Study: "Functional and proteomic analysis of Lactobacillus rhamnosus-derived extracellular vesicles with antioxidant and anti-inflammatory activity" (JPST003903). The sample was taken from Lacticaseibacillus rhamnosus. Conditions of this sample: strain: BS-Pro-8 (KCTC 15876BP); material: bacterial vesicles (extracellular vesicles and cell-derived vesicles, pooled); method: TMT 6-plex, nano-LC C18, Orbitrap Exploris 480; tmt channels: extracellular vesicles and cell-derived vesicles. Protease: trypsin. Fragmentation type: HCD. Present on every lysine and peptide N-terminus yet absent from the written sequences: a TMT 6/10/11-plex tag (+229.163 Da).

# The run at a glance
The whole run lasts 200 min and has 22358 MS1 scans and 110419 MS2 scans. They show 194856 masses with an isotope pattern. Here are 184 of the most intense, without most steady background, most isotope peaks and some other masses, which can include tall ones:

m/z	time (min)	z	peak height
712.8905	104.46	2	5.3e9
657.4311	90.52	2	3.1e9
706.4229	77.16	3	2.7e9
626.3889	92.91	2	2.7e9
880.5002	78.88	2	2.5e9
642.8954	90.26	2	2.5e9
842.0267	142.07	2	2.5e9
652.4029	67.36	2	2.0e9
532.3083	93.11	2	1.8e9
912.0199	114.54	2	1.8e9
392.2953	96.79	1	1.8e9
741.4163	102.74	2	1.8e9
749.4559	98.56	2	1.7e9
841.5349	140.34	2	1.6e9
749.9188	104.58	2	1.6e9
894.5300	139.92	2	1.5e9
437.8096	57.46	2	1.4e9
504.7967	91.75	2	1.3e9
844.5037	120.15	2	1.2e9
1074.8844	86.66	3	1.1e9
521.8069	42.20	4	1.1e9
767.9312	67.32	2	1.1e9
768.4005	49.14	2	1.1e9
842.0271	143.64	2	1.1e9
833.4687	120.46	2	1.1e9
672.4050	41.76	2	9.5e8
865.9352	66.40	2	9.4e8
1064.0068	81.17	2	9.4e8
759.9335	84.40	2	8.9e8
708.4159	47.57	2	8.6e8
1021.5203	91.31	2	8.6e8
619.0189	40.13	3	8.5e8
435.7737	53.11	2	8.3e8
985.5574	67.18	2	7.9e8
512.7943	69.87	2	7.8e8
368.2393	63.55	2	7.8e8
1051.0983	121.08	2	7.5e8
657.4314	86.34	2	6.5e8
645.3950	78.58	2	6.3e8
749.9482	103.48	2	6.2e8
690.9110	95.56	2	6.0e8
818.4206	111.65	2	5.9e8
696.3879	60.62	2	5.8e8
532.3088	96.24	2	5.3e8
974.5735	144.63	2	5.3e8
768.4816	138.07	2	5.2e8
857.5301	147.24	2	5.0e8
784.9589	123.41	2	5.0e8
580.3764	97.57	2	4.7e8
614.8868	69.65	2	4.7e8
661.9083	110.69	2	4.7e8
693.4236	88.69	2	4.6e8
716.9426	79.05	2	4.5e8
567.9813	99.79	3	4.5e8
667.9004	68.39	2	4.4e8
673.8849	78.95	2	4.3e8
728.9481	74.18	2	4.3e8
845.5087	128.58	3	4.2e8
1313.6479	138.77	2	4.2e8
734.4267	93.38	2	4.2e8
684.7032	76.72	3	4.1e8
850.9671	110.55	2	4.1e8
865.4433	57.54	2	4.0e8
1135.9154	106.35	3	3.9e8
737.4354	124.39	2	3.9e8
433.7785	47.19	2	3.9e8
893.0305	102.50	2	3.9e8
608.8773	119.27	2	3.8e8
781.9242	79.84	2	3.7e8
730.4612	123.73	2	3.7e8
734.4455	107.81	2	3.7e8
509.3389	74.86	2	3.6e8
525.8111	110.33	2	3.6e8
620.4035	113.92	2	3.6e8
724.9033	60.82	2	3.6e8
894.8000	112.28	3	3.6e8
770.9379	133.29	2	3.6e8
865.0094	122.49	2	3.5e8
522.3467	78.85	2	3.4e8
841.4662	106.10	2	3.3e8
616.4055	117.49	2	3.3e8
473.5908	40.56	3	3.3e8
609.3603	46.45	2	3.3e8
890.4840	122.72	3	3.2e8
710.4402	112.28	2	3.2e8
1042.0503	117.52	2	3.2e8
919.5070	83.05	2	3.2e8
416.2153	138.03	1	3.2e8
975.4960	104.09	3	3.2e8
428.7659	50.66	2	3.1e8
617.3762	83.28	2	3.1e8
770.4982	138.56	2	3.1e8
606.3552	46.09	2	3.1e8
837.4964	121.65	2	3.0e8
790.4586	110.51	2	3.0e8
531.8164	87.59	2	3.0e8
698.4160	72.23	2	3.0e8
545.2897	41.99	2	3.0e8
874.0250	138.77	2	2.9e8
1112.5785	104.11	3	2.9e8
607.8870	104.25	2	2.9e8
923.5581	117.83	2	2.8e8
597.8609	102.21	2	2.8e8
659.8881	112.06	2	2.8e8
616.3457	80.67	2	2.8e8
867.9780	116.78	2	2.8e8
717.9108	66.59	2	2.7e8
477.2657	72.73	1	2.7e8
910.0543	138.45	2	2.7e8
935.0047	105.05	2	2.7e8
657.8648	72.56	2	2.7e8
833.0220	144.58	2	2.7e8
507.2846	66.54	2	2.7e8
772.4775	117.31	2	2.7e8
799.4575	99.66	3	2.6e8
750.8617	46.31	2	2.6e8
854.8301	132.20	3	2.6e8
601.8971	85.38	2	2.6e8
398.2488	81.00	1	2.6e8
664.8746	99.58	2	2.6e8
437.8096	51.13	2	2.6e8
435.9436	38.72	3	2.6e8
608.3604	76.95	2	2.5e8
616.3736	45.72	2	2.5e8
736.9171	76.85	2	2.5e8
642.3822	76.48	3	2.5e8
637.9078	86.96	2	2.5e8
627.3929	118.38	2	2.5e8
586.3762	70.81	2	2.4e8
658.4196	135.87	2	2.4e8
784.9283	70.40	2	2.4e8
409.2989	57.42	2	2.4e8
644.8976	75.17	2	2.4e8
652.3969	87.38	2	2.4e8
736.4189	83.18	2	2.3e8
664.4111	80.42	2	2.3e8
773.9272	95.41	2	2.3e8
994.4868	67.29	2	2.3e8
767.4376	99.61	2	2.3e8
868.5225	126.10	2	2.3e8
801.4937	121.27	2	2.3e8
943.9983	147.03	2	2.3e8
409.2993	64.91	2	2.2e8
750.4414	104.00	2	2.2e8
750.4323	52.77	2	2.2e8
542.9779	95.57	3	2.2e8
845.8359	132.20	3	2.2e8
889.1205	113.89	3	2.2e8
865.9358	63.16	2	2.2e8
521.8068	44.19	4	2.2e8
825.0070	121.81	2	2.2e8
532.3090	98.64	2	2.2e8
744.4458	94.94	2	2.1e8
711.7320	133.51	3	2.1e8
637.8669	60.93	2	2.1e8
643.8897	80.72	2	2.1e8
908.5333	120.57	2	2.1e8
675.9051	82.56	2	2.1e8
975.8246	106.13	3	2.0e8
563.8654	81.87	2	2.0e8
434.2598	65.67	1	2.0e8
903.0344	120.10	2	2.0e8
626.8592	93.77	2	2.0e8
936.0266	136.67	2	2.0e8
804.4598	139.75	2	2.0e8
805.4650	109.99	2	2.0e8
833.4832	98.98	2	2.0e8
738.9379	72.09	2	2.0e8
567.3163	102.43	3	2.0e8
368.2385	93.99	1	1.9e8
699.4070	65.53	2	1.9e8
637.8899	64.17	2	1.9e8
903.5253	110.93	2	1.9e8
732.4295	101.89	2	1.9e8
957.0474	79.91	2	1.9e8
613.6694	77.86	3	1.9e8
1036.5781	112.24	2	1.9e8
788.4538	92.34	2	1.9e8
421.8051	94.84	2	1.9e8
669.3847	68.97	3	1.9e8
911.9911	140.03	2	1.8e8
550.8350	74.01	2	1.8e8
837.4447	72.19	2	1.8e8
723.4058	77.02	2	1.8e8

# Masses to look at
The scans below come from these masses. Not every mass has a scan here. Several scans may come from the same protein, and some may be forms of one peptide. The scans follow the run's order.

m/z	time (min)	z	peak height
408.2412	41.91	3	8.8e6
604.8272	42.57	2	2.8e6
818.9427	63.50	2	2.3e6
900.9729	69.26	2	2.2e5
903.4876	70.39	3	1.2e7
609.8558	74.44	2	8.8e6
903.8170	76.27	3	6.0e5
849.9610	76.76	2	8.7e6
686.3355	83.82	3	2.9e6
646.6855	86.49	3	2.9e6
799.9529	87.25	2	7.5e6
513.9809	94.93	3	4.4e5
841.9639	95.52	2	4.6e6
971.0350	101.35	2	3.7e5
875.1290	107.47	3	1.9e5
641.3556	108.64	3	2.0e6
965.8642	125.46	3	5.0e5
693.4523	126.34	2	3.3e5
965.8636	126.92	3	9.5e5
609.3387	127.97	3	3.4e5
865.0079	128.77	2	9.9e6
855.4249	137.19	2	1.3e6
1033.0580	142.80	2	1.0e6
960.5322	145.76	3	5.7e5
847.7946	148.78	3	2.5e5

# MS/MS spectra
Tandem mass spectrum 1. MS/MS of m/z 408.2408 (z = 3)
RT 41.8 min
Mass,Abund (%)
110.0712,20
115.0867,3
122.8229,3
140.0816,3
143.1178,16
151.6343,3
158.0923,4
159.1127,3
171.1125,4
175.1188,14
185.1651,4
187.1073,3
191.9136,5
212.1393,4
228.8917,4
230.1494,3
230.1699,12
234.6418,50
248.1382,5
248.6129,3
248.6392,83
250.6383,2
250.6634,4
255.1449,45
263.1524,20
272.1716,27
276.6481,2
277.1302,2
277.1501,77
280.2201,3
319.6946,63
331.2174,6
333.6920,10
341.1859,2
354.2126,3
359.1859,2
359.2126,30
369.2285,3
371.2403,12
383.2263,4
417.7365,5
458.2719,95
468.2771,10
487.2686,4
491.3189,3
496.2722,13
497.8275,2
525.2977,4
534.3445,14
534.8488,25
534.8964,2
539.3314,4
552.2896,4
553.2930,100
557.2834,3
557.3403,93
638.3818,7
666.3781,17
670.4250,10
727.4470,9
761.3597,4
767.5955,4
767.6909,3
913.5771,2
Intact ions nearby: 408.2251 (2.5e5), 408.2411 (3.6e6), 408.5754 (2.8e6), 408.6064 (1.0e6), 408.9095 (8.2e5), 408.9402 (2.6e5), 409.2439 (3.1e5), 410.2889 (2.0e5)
Assignment: EHGIVSVPR
P(correct): 0.99
Labelled peaks:
175.1188	y1
272.1716	y2
371.2403	y3
458.2719	y4
557.3403	y5
670.4250	y6
727.4470	y7
359.2126	b1
496.2722	b2
248.6392	b2^2
553.2930	b3
277.1501	b3^2
666.3781	b4
333.6920	b4^2
383.2263	b5^2
158.0923	y1-17
255.1449	y2-17
354.2126	y3-17
539.3314	y5-18
417.7365	b6-18^2
331.2174	a1
468.2771	a2
525.2977	a3
638.3818	a4
143.1178	int. GI-28
159.1127	int. VS-28
171.1125	int. GI
187.1073	int. VS
110.0712	H immonium
230.1699	tag ion

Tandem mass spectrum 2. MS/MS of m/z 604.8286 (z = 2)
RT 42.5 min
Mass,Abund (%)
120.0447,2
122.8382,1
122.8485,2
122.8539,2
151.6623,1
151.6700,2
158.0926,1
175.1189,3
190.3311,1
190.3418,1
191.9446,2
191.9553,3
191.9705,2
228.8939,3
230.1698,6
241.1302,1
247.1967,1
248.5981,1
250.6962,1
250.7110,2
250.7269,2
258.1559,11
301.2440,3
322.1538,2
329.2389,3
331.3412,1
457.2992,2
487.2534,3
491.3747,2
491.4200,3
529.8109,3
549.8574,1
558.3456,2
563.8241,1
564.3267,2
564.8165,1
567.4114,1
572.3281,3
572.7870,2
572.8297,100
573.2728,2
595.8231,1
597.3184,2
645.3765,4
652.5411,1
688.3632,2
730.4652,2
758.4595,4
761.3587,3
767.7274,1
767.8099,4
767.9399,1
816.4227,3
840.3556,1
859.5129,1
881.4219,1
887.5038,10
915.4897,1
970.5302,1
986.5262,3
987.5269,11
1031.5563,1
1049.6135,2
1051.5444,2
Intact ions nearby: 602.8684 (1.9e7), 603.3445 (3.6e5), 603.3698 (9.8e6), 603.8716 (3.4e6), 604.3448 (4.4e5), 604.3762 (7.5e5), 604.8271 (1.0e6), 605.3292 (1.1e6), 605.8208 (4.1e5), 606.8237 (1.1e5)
Assignment: VQTSIEM[+15.9949]R
P(correct): 0.90
Labelled peaks:
175.1189	y1
322.1538	y2
329.2389	b1
457.2992	b2
558.3456	b3
645.3765	b4
758.4595	b5
887.5038	b6
158.0926	y1-17
258.1559	y2-64
688.3632	y6-64
816.4227	y7-64
301.2440	a1
730.4652	a5
859.5129	a6
572.8297	p-64^2
595.8231	p-18^2
230.1698	tag ion

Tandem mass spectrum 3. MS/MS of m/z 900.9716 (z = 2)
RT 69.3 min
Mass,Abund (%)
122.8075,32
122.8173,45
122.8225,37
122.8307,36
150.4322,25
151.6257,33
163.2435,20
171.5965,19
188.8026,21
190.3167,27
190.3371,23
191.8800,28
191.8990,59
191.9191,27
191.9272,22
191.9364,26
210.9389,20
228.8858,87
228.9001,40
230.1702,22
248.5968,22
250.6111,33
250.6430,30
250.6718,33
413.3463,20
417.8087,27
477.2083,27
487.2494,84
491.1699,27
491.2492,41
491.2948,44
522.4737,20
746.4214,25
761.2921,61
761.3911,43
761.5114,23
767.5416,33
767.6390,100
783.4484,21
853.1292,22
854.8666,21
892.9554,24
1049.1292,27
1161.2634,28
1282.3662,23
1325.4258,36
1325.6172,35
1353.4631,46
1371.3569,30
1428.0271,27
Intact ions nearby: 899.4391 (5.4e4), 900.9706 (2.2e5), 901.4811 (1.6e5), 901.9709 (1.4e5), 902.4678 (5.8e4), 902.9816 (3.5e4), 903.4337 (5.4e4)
Assignment: none found

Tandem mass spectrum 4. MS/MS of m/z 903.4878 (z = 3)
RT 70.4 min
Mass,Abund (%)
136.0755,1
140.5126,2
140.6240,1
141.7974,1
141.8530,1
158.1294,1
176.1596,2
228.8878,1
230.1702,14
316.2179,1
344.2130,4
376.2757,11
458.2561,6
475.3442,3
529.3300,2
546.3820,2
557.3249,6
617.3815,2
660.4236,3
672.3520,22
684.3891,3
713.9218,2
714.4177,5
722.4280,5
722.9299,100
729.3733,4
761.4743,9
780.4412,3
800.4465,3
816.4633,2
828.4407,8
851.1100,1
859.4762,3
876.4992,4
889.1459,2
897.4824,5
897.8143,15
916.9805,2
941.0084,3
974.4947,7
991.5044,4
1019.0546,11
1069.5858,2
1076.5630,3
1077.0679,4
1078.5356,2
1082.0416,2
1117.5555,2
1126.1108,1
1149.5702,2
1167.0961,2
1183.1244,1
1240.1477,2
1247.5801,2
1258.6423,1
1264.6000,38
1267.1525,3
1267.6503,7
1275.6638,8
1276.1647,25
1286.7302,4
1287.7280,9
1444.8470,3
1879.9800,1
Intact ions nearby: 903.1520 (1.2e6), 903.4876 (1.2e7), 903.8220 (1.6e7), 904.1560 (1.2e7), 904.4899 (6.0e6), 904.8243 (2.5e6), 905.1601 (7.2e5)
Assignment: NNVDGVYSADPNKDTNAVK
P(correct): 0.99
Labelled peaks:
376.2757	y1
475.3442	y2
546.3820	y3
660.4236	y4
761.4743	y5
876.4992	y6
617.3815	y7^2
1444.8470	y9
722.9299	y9^2
780.4412	y10^2
859.4762	y12^2
941.0084	y13^2
1019.0546	y15^2
1076.5630	y16^2
1126.1108	y17^2
1183.1244	y18^2
344.2130	b1
458.2561	b2
557.3249	b3
672.3520	b4
729.3733	b5
828.4407	b6
991.5044	b7
1078.5356	b8
1149.5702	b9
1264.6000	b10
916.9805	b13^2
974.4947	b14^2
1082.0416	b16^2
1117.5555	b17^2
1167.0961	b18^2
713.9218	y9-18^2
714.4177	y9-17^2
1247.5801	b10-17
316.2179	a1
529.3300	a3
800.4465	a6
897.4824	p-18^3
897.8143	p-17^3
684.3891	int. DPNK
136.0755	Y immonium
230.1702	tag ion
1077.0679	y16^2 isotope

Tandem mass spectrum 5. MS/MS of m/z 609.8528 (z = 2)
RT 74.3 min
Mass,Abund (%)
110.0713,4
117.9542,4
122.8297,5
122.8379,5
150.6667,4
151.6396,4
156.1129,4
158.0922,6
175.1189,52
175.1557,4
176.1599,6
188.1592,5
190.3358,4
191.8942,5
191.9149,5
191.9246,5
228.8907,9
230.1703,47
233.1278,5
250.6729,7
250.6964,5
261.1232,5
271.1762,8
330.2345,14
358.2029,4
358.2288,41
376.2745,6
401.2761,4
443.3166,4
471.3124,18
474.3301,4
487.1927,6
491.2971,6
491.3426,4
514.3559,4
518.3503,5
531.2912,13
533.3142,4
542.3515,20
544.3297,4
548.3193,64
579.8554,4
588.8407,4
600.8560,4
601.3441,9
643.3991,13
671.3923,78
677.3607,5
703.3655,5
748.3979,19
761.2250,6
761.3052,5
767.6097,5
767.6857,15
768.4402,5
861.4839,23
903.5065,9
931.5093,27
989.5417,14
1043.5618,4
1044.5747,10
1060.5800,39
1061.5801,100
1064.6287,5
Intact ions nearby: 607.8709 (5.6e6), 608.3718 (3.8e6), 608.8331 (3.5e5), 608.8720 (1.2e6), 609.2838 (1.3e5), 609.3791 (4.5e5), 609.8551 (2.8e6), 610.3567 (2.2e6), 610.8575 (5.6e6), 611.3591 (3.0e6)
Assignment: QIAEPYIR
P(correct): 0.90
Labelled peaks:
175.1189	y1
548.3193	y4
677.3607	y5
748.3979	y6
861.4839	y7
358.2288	b1
471.3124	b2
542.3515	b3
671.3923	b4
768.4402	b5
931.5093	b6
158.0922	y1-17
271.1762	y2-17
531.2912	y4-17
330.2345	a1
443.3166	a2
514.3559	a3
643.3991	a4
600.8560	p-18^2
601.3441	p-17^2
233.1278	int. PY-28
261.1232	int. PY
230.1703	tag ion

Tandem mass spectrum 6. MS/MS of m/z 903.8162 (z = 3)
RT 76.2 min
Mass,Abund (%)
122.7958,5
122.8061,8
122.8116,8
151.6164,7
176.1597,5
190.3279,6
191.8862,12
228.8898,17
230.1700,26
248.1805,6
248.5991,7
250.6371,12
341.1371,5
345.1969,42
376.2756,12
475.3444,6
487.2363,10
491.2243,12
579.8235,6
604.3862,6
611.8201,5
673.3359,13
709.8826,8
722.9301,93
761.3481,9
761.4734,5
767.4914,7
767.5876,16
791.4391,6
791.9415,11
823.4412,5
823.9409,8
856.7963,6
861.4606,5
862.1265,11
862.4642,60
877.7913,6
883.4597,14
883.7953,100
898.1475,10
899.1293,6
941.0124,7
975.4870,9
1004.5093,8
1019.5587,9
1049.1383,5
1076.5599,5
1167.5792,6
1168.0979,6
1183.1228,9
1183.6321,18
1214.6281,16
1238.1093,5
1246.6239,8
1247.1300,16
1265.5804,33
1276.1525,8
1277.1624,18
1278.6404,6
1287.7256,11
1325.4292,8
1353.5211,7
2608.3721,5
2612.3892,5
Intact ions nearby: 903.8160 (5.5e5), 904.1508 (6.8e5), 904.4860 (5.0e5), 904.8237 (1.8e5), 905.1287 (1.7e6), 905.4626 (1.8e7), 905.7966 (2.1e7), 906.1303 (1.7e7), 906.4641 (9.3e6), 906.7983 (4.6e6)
Relative to scan 4, the neutral mass is about 0.99 Da heavier. Recurring here: that scan's y1, y2, y5, y9^2, y13^2, y16^2 and y18^2. Moved by the same mass, divided by the ion's charge: that scan's b1 to 345.1969, b4 to 673.3359, b10 to 1265.5804, b18^2 to 1167.5792.
Assignment: N[+0.9840]NVDGVYSADPNKDTNAVK
P(correct): 0.90
Labelled peaks:
376.2756	y1
475.3444	y2
761.4734	y5
722.9301	y9^2
941.0124	y13^2
1076.5599	y16^2
1183.1228	y18^2
345.1969	b1
673.3359	b4
1265.5804	b10
1167.5792	b18^2
898.1475	p-17^3
230.1700	tag ion
1183.6321	y18^2 isotope

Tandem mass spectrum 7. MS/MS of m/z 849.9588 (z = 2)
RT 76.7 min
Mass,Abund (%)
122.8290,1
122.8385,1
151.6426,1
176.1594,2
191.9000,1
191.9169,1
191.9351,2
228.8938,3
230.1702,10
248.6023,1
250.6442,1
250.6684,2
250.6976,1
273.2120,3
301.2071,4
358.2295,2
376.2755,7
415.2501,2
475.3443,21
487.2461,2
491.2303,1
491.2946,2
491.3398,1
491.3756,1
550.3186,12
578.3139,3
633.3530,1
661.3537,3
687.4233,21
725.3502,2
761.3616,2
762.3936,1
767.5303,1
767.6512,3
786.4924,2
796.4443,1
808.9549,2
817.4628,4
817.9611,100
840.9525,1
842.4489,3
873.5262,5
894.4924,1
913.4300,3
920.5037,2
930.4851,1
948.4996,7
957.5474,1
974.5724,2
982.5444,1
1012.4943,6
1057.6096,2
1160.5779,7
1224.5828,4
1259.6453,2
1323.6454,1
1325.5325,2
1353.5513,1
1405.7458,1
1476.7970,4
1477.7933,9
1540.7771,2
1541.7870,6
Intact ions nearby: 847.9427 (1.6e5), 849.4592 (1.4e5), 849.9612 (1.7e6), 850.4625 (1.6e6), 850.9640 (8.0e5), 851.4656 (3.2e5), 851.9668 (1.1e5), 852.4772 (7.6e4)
Assignment: AGGYM[+15.9949]TSVPDVK
P(correct): 0.99
Labelled peaks:
376.2755	y1
475.3443	y2
687.4233	y4
786.4924	y5
873.5262	y6
974.5724	y7
301.2071	b1
358.2295	b2
415.2501	b3
578.3139	b4
725.3502	b5
913.4300	b7
1012.4943	b8
1224.5828	b10
1323.6454	b11
957.5474	y7-17
1057.6096	y8-64
661.3537	b5-64
762.3936	b6-64
948.4996	b8-64
1160.5779	b10-64
1259.6453	b11-64
273.2120	a1
550.3186	a4
817.9611	p-64^2
840.9525	p-18^2
230.1702	tag ion

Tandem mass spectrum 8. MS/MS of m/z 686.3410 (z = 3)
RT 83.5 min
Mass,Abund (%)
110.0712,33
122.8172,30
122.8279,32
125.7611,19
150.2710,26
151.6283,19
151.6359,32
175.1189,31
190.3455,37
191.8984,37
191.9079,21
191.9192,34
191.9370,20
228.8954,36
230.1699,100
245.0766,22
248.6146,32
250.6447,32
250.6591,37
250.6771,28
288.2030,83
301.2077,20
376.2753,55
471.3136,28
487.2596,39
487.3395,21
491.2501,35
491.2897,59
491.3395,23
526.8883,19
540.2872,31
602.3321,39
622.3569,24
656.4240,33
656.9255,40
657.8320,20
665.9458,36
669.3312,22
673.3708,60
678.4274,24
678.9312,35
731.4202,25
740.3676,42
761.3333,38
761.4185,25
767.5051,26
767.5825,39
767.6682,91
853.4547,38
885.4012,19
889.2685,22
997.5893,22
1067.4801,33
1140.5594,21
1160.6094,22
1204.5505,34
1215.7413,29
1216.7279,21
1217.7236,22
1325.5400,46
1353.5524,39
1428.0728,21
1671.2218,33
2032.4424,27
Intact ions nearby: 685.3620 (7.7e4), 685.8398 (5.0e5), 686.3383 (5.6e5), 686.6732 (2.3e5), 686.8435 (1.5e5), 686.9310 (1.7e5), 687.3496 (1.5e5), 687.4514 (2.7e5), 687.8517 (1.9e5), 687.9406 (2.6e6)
Assignment: SVEGAEDSAELAEHDLR
P(correct): 0.99
Labelled peaks:
175.1189	y1
288.2030	y2
540.2872	y4
669.3312	y5
740.3676	y6
853.4547	y7
1140.5594	y10
602.3321	b4
673.3708	b5
1204.5505	b10
885.4012	b15^2
110.0712	H immonium
230.1699	tag ion

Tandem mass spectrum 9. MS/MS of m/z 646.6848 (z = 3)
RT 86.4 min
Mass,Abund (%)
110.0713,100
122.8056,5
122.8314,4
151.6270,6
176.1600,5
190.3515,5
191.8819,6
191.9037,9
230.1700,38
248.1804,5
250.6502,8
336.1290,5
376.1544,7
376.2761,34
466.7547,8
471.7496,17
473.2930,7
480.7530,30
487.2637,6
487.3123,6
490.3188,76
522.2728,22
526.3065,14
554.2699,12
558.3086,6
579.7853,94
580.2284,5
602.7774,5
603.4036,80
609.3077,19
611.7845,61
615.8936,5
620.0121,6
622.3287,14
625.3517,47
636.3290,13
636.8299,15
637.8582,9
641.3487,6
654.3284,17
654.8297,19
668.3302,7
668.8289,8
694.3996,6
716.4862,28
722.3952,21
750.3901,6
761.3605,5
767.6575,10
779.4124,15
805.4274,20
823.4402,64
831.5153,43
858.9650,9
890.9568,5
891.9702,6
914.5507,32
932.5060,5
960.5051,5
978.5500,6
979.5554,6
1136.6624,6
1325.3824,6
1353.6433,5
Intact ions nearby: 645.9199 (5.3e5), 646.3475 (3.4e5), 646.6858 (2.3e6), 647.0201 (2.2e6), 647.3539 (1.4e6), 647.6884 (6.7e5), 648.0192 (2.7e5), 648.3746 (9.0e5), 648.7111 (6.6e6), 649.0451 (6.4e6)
Assignment: YESLTHM[+15.9949]DIINK
P(correct): 0.99
Labelled peaks:
376.2761	y1
490.3188	y2
603.4036	y3
716.4862	y4
831.5153	y5
978.5500	y6
558.3086	y7^2
522.2728	b2
609.3077	b3
722.3952	b4
823.4402	b5
960.5051	b6
480.7530	b6^2
554.2699	b7^2
611.7845	b8^2
668.3302	b9^2
473.2930	y2-17
914.5507	y6-64
526.3065	y7-64^2
805.4274	b5-18
471.7496	b6-18^2
602.7774	b8-18^2
694.3996	a4
932.5060	a6
625.3517	p-64^3
376.1544	int. M[+15.9949]DI
110.0713	H immonium
230.1700	tag ion
668.8289	b9^2 isotope
979.5554	y6 isotope

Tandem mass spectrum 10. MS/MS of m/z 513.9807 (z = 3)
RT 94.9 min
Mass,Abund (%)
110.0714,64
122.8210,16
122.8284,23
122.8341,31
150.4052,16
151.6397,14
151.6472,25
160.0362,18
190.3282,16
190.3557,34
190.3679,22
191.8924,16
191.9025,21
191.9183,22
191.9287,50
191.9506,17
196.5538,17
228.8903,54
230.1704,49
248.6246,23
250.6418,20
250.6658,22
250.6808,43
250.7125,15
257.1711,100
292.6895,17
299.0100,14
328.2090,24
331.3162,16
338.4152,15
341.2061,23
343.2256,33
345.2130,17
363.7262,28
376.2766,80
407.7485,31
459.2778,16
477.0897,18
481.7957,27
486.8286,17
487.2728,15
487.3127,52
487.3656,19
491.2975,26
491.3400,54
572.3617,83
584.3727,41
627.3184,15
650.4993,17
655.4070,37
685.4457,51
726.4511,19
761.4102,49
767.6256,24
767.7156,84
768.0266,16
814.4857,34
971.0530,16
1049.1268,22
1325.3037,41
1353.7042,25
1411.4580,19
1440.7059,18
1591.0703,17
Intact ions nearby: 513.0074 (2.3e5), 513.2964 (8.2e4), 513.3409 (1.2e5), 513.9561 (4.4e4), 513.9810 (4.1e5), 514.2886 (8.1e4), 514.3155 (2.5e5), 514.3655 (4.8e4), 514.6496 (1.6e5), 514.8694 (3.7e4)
Assignment: AASLLEAAAHK
P(correct): 0.99
Labelled peaks:
376.2766	y1
257.1711	y2^2
584.3727	y3
292.6895	y3^2
655.4070	y4
328.2090	y4^2
726.4511	y5
363.7262	y5^2
459.2778	b3
572.3617	b4
685.4457	b5
814.4857	b6
110.0714	H immonium
230.1704	tag ion

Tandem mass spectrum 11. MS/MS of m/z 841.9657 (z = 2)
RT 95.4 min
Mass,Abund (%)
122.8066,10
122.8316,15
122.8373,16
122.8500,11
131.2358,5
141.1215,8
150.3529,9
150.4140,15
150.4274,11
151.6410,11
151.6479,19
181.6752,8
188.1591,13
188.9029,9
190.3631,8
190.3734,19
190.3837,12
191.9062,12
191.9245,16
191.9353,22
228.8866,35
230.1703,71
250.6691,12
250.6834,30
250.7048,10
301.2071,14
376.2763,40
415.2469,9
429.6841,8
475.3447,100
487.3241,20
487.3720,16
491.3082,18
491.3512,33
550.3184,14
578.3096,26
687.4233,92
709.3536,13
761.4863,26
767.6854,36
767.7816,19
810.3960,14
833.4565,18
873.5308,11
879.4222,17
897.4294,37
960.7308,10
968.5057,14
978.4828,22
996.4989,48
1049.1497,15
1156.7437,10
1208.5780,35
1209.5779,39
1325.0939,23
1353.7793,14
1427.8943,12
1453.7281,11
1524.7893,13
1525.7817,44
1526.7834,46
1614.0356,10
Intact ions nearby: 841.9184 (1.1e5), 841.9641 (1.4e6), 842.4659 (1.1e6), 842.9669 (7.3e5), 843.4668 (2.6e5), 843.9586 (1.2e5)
Against scan 7, the neutral mass is about 15.99 Da lighter. Recurring here: scan 7's b1, b3, b4, y1, y2, y4 and y6. Shifted by that mass: scan 7's b5 to 709.3536, b7 to 897.4294, b8 to 996.4989, b10 to 1208.5780.
Assignment: AGGYMTSVPDVK
P(correct): 0.99
Labelled peaks:
376.2763	y1
475.3447	y2
687.4233	y4
873.5308	y6
301.2071	b1
415.2469	b3
578.3096	b4
709.3536	b5
810.3960	b6
897.4294	b7
996.4989	b8
1208.5780	b10
879.4222	b7-18
978.4828	b8-18
550.3184	a4
968.5057	a8
833.4565	p-17^2
230.1703	tag ion
1209.5779	b10 isotope

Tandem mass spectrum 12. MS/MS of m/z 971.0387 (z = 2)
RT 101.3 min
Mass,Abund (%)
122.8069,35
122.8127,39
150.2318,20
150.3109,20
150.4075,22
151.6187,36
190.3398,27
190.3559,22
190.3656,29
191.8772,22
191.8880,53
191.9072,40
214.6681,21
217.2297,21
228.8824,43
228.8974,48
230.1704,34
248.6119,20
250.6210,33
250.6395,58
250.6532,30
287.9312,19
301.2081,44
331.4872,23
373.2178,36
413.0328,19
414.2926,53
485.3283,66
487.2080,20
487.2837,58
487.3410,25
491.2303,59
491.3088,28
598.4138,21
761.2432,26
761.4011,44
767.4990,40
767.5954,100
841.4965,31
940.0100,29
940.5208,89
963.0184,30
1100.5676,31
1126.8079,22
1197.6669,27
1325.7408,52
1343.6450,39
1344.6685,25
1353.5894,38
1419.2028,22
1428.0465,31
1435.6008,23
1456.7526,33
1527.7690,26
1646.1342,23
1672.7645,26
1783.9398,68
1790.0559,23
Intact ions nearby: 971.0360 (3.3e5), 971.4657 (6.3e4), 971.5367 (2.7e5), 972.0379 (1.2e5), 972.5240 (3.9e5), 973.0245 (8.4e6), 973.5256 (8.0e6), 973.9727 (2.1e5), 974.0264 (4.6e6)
Assignment: ALALQDNLESQGVPTR
P(correct): 0.85
Labelled peaks:
373.2178	y3
1100.5676	y10
1343.6450	y12
1456.7526	y13
1527.7690	y14
301.2081	b1
414.2926	b2
485.3283	b3
598.4138	b4
841.4965	b6
1197.6669	b9
230.1704	tag ion

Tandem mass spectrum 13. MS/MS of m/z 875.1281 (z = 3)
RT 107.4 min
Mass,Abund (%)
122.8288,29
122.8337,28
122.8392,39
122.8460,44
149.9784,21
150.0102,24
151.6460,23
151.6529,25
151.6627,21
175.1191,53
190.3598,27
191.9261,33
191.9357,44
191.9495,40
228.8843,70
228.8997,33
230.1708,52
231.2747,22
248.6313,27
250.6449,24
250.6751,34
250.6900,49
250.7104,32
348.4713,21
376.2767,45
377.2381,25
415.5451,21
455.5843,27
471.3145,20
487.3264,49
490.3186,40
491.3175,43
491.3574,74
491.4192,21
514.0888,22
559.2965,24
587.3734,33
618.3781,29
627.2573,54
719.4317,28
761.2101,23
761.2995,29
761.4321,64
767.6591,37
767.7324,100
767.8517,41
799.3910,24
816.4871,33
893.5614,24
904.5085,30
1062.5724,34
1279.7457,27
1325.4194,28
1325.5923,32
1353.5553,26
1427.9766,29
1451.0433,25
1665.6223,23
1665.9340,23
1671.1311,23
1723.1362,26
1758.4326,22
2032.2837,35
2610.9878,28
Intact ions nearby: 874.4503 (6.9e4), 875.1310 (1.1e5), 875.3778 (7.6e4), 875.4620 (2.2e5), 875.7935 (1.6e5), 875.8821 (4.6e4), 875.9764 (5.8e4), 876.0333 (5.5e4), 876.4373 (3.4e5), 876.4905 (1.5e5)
Assignment: FPITQN[+0.9840]GETTELSAGQTQNK
P(correct): 0.90
Labelled peaks:
376.2767	y1
490.3186	y2
618.3781	y3
719.4317	y4
904.5085	y6
1062.5724	y8
377.2381	b1
587.3734	b3
816.4871	b5
230.1708	tag ion

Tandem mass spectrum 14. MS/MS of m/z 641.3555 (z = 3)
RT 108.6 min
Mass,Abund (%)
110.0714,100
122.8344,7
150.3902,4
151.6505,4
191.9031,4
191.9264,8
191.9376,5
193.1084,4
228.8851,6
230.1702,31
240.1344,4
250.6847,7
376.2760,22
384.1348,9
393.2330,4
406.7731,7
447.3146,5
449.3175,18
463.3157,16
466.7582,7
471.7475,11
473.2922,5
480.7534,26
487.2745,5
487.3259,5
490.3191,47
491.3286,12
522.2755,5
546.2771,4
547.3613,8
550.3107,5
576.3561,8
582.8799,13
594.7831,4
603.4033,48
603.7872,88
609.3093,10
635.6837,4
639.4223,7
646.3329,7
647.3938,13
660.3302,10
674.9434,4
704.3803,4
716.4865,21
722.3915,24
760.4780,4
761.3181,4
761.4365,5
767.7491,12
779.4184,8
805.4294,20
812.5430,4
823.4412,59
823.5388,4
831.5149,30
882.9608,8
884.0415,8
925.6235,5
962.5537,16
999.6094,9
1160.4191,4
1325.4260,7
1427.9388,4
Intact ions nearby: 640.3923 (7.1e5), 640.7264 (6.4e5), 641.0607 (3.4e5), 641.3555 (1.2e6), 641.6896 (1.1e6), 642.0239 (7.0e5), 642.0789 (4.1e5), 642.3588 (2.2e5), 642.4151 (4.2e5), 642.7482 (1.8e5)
Compared with scan 9, the neutral mass is about 15.99 Da lighter. The peaks in common include scan 9's b4, b5, b6^2, y1, y2, y3, y4 and y5. Moved by the same mass, divided by the ion's charge: that scan's b7^2 to 546.2771, b8^2 to 603.7872, b9^2 to 660.3302, y6 to 962.5537, y7^2 to 550.3107.
Assignment: YESLTHMDIINK
P(correct): 0.99
Labelled peaks:
376.2760	y1
490.3191	y2
603.4033	y3
716.4865	y4
831.5149	y5
962.5537	y6
550.3107	y7^2
393.2330	b1
522.2755	b2
609.3093	b3
722.3915	b4
823.4412	b5
480.7534	b6^2
546.2771	b7^2
603.7872	b8^2
660.3302	b9^2
473.2922	y2-17
704.3803	b4-18
805.4294	b5-18
471.7475	b6-18^2
594.7831	b8-18^2
635.6837	p-17^3
384.1348	int. HMD
110.0714	H immonium
230.1702	tag ion
Further peaks fit a co-eluting peptide: KPAGIPAALAEAK, charge 3, m/z 642.08; its peaks: y2 447.3146, y3 576.3561, y4 647.3938, y5 760.4780, b4 812.5430, b5 925.6235, y8 999.6094

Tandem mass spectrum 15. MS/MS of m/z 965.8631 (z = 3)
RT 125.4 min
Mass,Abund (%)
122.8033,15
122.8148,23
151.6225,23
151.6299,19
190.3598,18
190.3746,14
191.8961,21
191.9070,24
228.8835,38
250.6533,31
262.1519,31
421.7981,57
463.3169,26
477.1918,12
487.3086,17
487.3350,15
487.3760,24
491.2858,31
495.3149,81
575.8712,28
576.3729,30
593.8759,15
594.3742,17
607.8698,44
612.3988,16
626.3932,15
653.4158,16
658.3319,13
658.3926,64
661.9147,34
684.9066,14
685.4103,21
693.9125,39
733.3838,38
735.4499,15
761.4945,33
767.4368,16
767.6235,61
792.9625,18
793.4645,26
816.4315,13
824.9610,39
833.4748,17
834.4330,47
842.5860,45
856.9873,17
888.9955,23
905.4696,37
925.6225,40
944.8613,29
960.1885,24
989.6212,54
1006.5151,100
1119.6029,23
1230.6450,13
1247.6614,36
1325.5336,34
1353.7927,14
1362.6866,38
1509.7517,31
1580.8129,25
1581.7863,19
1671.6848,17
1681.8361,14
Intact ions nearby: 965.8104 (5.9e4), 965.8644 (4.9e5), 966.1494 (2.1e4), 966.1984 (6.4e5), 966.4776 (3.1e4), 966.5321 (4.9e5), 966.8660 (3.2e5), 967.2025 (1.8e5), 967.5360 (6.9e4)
Assignment: KLAAM[+15.9949]PQTAFDQLTATGTLAESR
P(correct): 0.99
Labelled peaks:
262.1519	y2
733.3838	y7
834.4330	y8
905.4696	y9
1006.5151	y10
1119.6029	y11
1247.6614	y12
1362.6866	y13
1509.7517	y14
1681.8361	y16
842.5860	b4
421.7981	b4^2
989.6212	b5
495.3149	b5^2
607.8698	b7^2
658.3926	b8^2
693.9125	b9^2
824.9610	b11^2
888.9955	b12^2
925.6225	b5-64
684.9066	b9-18^2
960.1885	p-17^3
685.4103	b9-18^2 isotope

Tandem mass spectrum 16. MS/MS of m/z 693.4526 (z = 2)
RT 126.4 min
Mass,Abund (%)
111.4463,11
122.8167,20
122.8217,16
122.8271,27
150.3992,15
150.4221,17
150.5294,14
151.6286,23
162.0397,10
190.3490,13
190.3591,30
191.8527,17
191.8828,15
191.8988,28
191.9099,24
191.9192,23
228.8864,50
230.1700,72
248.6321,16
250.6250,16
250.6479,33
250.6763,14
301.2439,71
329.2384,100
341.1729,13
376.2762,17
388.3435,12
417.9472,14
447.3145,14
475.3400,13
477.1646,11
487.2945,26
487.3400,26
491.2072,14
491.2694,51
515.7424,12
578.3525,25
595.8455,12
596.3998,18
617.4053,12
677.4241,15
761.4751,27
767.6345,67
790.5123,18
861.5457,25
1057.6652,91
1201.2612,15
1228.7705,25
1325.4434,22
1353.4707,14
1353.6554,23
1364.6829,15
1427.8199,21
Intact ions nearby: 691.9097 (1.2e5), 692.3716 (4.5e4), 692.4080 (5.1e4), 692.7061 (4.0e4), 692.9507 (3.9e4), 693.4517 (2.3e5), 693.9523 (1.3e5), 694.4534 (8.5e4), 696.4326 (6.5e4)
Assignment: VPVAIVMAK
P(correct): 0.98
Labelled peaks:
376.2762	y1
447.3145	y2
578.3525	y3
677.4241	y4
790.5123	y5
861.5457	y6
1057.6652	y8
329.2384	b1
596.3998	b4
301.2439	a1
230.1700	tag ion

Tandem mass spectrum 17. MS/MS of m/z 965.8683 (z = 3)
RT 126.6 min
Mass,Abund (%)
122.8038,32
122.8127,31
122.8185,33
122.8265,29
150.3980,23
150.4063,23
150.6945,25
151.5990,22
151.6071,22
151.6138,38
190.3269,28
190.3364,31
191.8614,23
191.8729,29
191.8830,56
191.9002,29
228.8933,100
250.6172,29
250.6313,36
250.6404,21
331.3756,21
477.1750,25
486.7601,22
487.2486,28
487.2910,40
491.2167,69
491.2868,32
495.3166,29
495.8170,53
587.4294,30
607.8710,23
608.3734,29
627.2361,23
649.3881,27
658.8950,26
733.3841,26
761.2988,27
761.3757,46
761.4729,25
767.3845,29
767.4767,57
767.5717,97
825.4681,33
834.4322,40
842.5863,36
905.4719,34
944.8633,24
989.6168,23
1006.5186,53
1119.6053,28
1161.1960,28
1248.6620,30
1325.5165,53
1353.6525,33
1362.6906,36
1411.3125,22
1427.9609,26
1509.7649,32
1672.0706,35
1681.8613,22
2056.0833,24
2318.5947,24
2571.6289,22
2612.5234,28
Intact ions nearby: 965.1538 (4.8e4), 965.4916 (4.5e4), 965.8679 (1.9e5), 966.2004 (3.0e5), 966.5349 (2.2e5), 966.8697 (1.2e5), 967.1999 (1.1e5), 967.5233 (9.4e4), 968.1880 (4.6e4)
The same precursor as scan 15. The peaks in common include scan 15's y7, y8, y9, y10, y11, y13, y14 and y16.
Assignment: KLAAM[+15.9949]PQTAFDQLTATGTLAESR
P(correct): 0.90
Labelled peaks:
733.3841	y7
834.4322	y8
905.4719	y9
1006.5186	y10
1119.6053	y11
1362.6906	y13
1509.7649	y14
1681.8613	y16
587.4294	b1
842.5863	b4
989.6168	b5
495.3166	b5^2
607.8710	b7^2
649.3881	b8-18^2
608.3734	b7^2 isotope

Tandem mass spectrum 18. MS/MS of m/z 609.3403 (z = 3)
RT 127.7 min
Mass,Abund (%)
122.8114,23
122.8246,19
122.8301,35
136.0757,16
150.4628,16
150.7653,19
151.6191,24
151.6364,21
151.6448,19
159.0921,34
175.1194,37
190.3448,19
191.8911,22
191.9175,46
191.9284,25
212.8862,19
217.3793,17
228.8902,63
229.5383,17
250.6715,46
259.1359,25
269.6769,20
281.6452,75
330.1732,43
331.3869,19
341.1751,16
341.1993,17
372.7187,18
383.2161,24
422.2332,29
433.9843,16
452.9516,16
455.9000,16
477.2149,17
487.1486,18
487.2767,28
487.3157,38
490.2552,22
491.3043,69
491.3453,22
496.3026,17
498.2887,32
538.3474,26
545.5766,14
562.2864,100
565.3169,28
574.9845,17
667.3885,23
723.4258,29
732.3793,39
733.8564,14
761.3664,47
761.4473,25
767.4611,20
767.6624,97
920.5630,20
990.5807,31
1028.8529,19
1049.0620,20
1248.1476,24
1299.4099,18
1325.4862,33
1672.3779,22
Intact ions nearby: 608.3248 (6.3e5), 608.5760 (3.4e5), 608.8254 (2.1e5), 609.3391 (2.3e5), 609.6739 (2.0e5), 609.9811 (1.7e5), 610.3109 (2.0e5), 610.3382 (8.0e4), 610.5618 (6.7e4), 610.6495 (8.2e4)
Assignment: M[+15.9949]ANPLAM[+15.9949]LLNIHAR
P(correct): 0.70
Labelled peaks:
175.1194	y1
383.2161	y3
496.3026	y4
723.4258	y6
562.2864	b3
990.5807	y9-64
498.2887	b3-64

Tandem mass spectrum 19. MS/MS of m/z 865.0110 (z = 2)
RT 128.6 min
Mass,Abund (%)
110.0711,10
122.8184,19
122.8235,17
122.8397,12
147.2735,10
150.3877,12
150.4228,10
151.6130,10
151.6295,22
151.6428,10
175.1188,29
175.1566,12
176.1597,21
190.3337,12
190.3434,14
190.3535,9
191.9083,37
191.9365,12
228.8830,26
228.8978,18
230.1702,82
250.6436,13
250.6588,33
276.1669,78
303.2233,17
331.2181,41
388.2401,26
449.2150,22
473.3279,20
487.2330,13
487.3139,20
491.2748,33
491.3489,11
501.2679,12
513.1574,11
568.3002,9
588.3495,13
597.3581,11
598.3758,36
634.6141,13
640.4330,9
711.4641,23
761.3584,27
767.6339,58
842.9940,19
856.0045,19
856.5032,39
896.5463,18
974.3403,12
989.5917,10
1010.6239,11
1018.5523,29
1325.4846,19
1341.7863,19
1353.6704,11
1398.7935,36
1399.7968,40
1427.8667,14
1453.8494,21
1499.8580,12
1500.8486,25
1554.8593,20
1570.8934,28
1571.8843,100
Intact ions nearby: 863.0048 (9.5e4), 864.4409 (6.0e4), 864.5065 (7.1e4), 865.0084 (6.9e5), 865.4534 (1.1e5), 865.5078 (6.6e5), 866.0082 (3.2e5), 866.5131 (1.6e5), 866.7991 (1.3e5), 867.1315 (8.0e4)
Assignment: TGPLLGQLTTLETR
P(correct): 0.99
Labelled peaks:
175.1188	y1
276.1669	y2
1018.5523	y9
1341.7863	y12
1398.7935	y13
331.2181	b1
388.2401	b2
598.3758	b4
711.4641	b5
896.5463	b7
1453.8494	b12
501.2679	y4-17
303.2233	a1
856.0045	p-18^2
856.5032	p-17^2
230.1702	tag ion
1399.7968	y13 isotope

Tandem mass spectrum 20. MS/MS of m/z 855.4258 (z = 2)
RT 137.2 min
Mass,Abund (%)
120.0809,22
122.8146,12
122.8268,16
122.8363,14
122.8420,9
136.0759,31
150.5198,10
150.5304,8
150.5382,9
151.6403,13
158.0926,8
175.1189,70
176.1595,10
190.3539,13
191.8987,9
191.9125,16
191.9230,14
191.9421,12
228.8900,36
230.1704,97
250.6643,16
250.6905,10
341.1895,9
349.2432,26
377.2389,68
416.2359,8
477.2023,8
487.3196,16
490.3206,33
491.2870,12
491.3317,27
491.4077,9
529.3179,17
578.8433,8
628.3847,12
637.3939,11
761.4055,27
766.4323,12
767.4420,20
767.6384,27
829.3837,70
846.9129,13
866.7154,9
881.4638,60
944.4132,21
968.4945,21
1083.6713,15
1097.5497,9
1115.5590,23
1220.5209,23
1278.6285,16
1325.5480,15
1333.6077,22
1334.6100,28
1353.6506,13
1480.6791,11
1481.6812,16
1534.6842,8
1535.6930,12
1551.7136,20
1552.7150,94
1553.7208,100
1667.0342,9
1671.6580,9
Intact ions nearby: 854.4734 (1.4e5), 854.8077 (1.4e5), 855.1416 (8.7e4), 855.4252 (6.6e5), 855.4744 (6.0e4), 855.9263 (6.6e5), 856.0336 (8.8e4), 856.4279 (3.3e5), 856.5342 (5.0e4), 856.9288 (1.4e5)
Assignment: FLFEDSFYQER
P(correct): 0.99
Labelled peaks:
175.1189	y1
829.3837	y6
944.4132	y7
1220.5209	y9
1333.6077	y10
377.2389	b1
490.3206	b2
637.3939	b3
766.4323	b4
881.4638	b5
968.4945	b6
1115.5590	b7
1278.6285	b8
158.0926	y1-17
1097.5497	b7-18
349.2432	a1
846.9129	p-17^2
120.0809	F immonium
136.0759	Y immonium
230.1704	tag ion
1334.6100	y10 isotope

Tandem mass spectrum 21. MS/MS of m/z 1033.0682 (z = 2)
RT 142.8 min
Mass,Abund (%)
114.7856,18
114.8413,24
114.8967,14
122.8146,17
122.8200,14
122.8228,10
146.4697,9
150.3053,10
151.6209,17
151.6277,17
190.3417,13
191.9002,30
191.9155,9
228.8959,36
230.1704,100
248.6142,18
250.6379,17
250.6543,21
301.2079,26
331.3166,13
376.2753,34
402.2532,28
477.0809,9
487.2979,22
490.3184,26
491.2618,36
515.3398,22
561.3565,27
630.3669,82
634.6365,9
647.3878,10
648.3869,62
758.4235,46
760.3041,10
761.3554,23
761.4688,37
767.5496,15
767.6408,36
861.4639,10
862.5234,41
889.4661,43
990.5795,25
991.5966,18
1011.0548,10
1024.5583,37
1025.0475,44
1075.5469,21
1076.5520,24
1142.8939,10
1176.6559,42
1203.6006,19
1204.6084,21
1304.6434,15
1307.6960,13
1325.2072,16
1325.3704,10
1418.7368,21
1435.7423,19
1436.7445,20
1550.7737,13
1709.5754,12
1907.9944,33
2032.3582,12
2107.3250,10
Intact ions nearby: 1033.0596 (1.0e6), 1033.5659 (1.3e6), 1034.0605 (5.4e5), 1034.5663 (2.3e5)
Assignment: ATLDQMWQTISANK
P(correct): 0.99
Labelled peaks:
376.2753	y1
490.3184	y2
561.3565	y3
648.3869	y4
761.4688	y5
862.5234	y6
990.5795	y7
1176.6559	y8
1307.6960	y9
1435.7423	y10
1550.7737	y11
301.2079	b1
402.2532	b2
515.3398	b3
630.3669	b4
758.4235	b5
889.4661	b6
1075.5469	b7
1203.6006	b8
1304.6434	b9
1418.7368	y10-17
861.4639	a6
1024.5583	p-17^2
230.1704	tag ion
1076.5520	b7 isotope
1204.6084	b8 isotope
1436.7445	y10 isotope

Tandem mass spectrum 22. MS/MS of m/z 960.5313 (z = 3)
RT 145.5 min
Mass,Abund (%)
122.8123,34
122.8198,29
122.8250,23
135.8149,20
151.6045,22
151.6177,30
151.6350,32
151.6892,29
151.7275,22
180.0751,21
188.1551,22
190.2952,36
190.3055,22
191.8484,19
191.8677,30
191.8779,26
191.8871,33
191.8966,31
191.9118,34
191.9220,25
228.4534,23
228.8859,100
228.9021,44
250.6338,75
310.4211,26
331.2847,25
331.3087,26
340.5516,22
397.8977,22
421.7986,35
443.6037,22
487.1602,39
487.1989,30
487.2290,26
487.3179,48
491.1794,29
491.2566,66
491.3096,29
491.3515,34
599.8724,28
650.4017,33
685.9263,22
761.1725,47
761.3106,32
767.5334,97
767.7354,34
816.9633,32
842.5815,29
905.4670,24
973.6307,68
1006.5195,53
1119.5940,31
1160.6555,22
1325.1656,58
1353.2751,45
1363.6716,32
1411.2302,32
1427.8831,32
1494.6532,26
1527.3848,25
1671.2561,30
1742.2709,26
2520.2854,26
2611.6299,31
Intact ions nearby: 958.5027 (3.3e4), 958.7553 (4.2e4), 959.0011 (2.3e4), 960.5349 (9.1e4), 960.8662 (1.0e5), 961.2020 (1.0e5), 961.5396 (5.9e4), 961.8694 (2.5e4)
Against scan 15, the neutral mass is about 16.00 Da lighter. Shared peaks include that scan's b4, b4^2, y9, y10 and y11. Moved by the same mass, divided by the ion's charge: that scan's b5 to 973.6307, b5^2 to 487.3179, b7^2 to 599.8724, b8^2 to 650.4017, b9^2 to 685.9263.
Assignment: KLAAMPQTAFDQLTATGTLAESR
P(correct): 0.90
Labelled peaks:
905.4670	y9
1006.5195	y10
1119.5940	y11
842.5815	b4
421.7986	b4^2
973.6307	b5
487.3179	b5^2
599.8724	b7^2
650.4017	b8^2
685.9263	b9^2
816.9633	b11^2

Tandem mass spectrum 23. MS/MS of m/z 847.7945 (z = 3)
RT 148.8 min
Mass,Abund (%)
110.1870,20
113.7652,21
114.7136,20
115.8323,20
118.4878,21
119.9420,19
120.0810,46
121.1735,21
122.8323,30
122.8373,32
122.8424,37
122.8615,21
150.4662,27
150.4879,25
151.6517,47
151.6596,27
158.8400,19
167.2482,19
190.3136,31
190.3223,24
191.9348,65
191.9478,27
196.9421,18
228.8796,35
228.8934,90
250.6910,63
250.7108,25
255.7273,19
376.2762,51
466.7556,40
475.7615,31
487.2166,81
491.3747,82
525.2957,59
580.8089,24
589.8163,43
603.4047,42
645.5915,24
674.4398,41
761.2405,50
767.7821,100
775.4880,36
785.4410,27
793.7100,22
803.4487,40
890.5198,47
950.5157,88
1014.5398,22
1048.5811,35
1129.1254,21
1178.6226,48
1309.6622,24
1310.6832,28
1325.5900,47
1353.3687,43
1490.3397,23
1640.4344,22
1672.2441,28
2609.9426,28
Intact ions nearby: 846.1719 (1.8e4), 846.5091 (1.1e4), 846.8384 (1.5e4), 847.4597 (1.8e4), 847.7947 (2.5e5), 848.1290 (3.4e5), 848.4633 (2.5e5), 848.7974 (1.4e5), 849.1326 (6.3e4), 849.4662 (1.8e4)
Assignment: GLGTTGSFVEMIASADTANLK
P(correct): 0.99
Labelled peaks:
376.2762	y1
603.4047	y3
674.4398	y4
775.4880	y5
890.5198	y6
1048.5811	y8
803.4487	b7
950.5157	b8
1178.6226	b10
1309.6622	b11
785.4410	b7-18
120.0810	F immonium

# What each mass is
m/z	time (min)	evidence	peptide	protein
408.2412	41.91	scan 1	EHGIVSVPR	Oligoendopeptidase (A0AAX0K3X4)
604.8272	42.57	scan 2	VQTSIEM[+15.9949]R	pyrH
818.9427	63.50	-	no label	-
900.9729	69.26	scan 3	no label	-
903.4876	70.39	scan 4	NNVDGVYSADPNKDTNAVK	pyrH
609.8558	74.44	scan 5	QIAEPYIR	pyrH
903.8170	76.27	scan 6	N[+0.9840]NVDGVYSADPNKDTNAVK	pyrH
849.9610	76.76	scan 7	AGGYM[+15.9949]TSVPDVK	Oligoendopeptidase (A0AAX0K3X4)
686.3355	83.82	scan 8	SVEGAEDSAELAEHDLR	murQ
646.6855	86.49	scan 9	YESLTHM[+15.9949]DIINK	pyrH
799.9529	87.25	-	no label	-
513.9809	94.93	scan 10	AASLLEAAAHK	murQ
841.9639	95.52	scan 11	AGGYMTSVPDVK	Oligoendopeptidase (A0AAX0K3X4)
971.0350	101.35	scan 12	ALALQDNLESQGVPTR	pyrH
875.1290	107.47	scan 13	FPITQN[+0.9840]GETTELSAGQTQNK	Oligoendopeptidase (A0AAX0K3X4)
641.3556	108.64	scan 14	YESLTHMDIINK	pyrH
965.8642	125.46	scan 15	KLAAM[+15.9949]PQTAFDQLTATGTLAESR	Oligoendopeptidase (A0AAX0K3X4)
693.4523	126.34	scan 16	VPVAIVMAK	murQ
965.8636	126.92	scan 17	KLAAM[+15.9949]PQTAFDQLTATGTLAESR	Oligoendopeptidase (A0AAX0K3X4)
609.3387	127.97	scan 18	M[+15.9949]ANPLAM[+15.9949]LLNIHAR (uncertain)	Oligoendopeptidase (A0AAX0K3X4), if the peptide is right
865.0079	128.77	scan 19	TGPLLGQLTTLETR	Oligoendopeptidase (A0AAX0K3X4)
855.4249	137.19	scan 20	FLFEDSFYQER	Oligoendopeptidase (A0AAX0K3X4)
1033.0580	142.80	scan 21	ATLDQMWQTISANK	Oligoendopeptidase (A0AAX0K3X4)
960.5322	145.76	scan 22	KLAAMPQTAFDQLTATGTLAESR	Oligoendopeptidase (A0AAX0K3X4)
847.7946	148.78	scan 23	GLGTTGSFVEMIASADTANLK	Oligoendopeptidase (A0AAX0K3X4)

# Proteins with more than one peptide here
- Scans 1, 7, 11, 13, 15, 17, 19, 20, 21, 22 and 23: 8 peptides of Oligoendopeptidase (BWR10_04650, A0AAX0K3X4). These scans cover residues 68-102, 113-135, 181-200, 264-277, 358-369 and 462-481 of its 601 residues. Scan 18 may belong here too.
- Scans 2, 4, 5, 6, 9, 12 and 14: 5 peptides of Uridylate kinase (pyrH, A0A0E3CRF6). These scans cover residues 83-114 and 161-191 of its 239 residues.
- Scans 8, 10 and 16: 3 peptides of N-acetylmuramic acid 6-phosphate etherase (murQ, A0A7X2J3L4). These scans cover residues 109-125 and 253-272 of its 306 residues.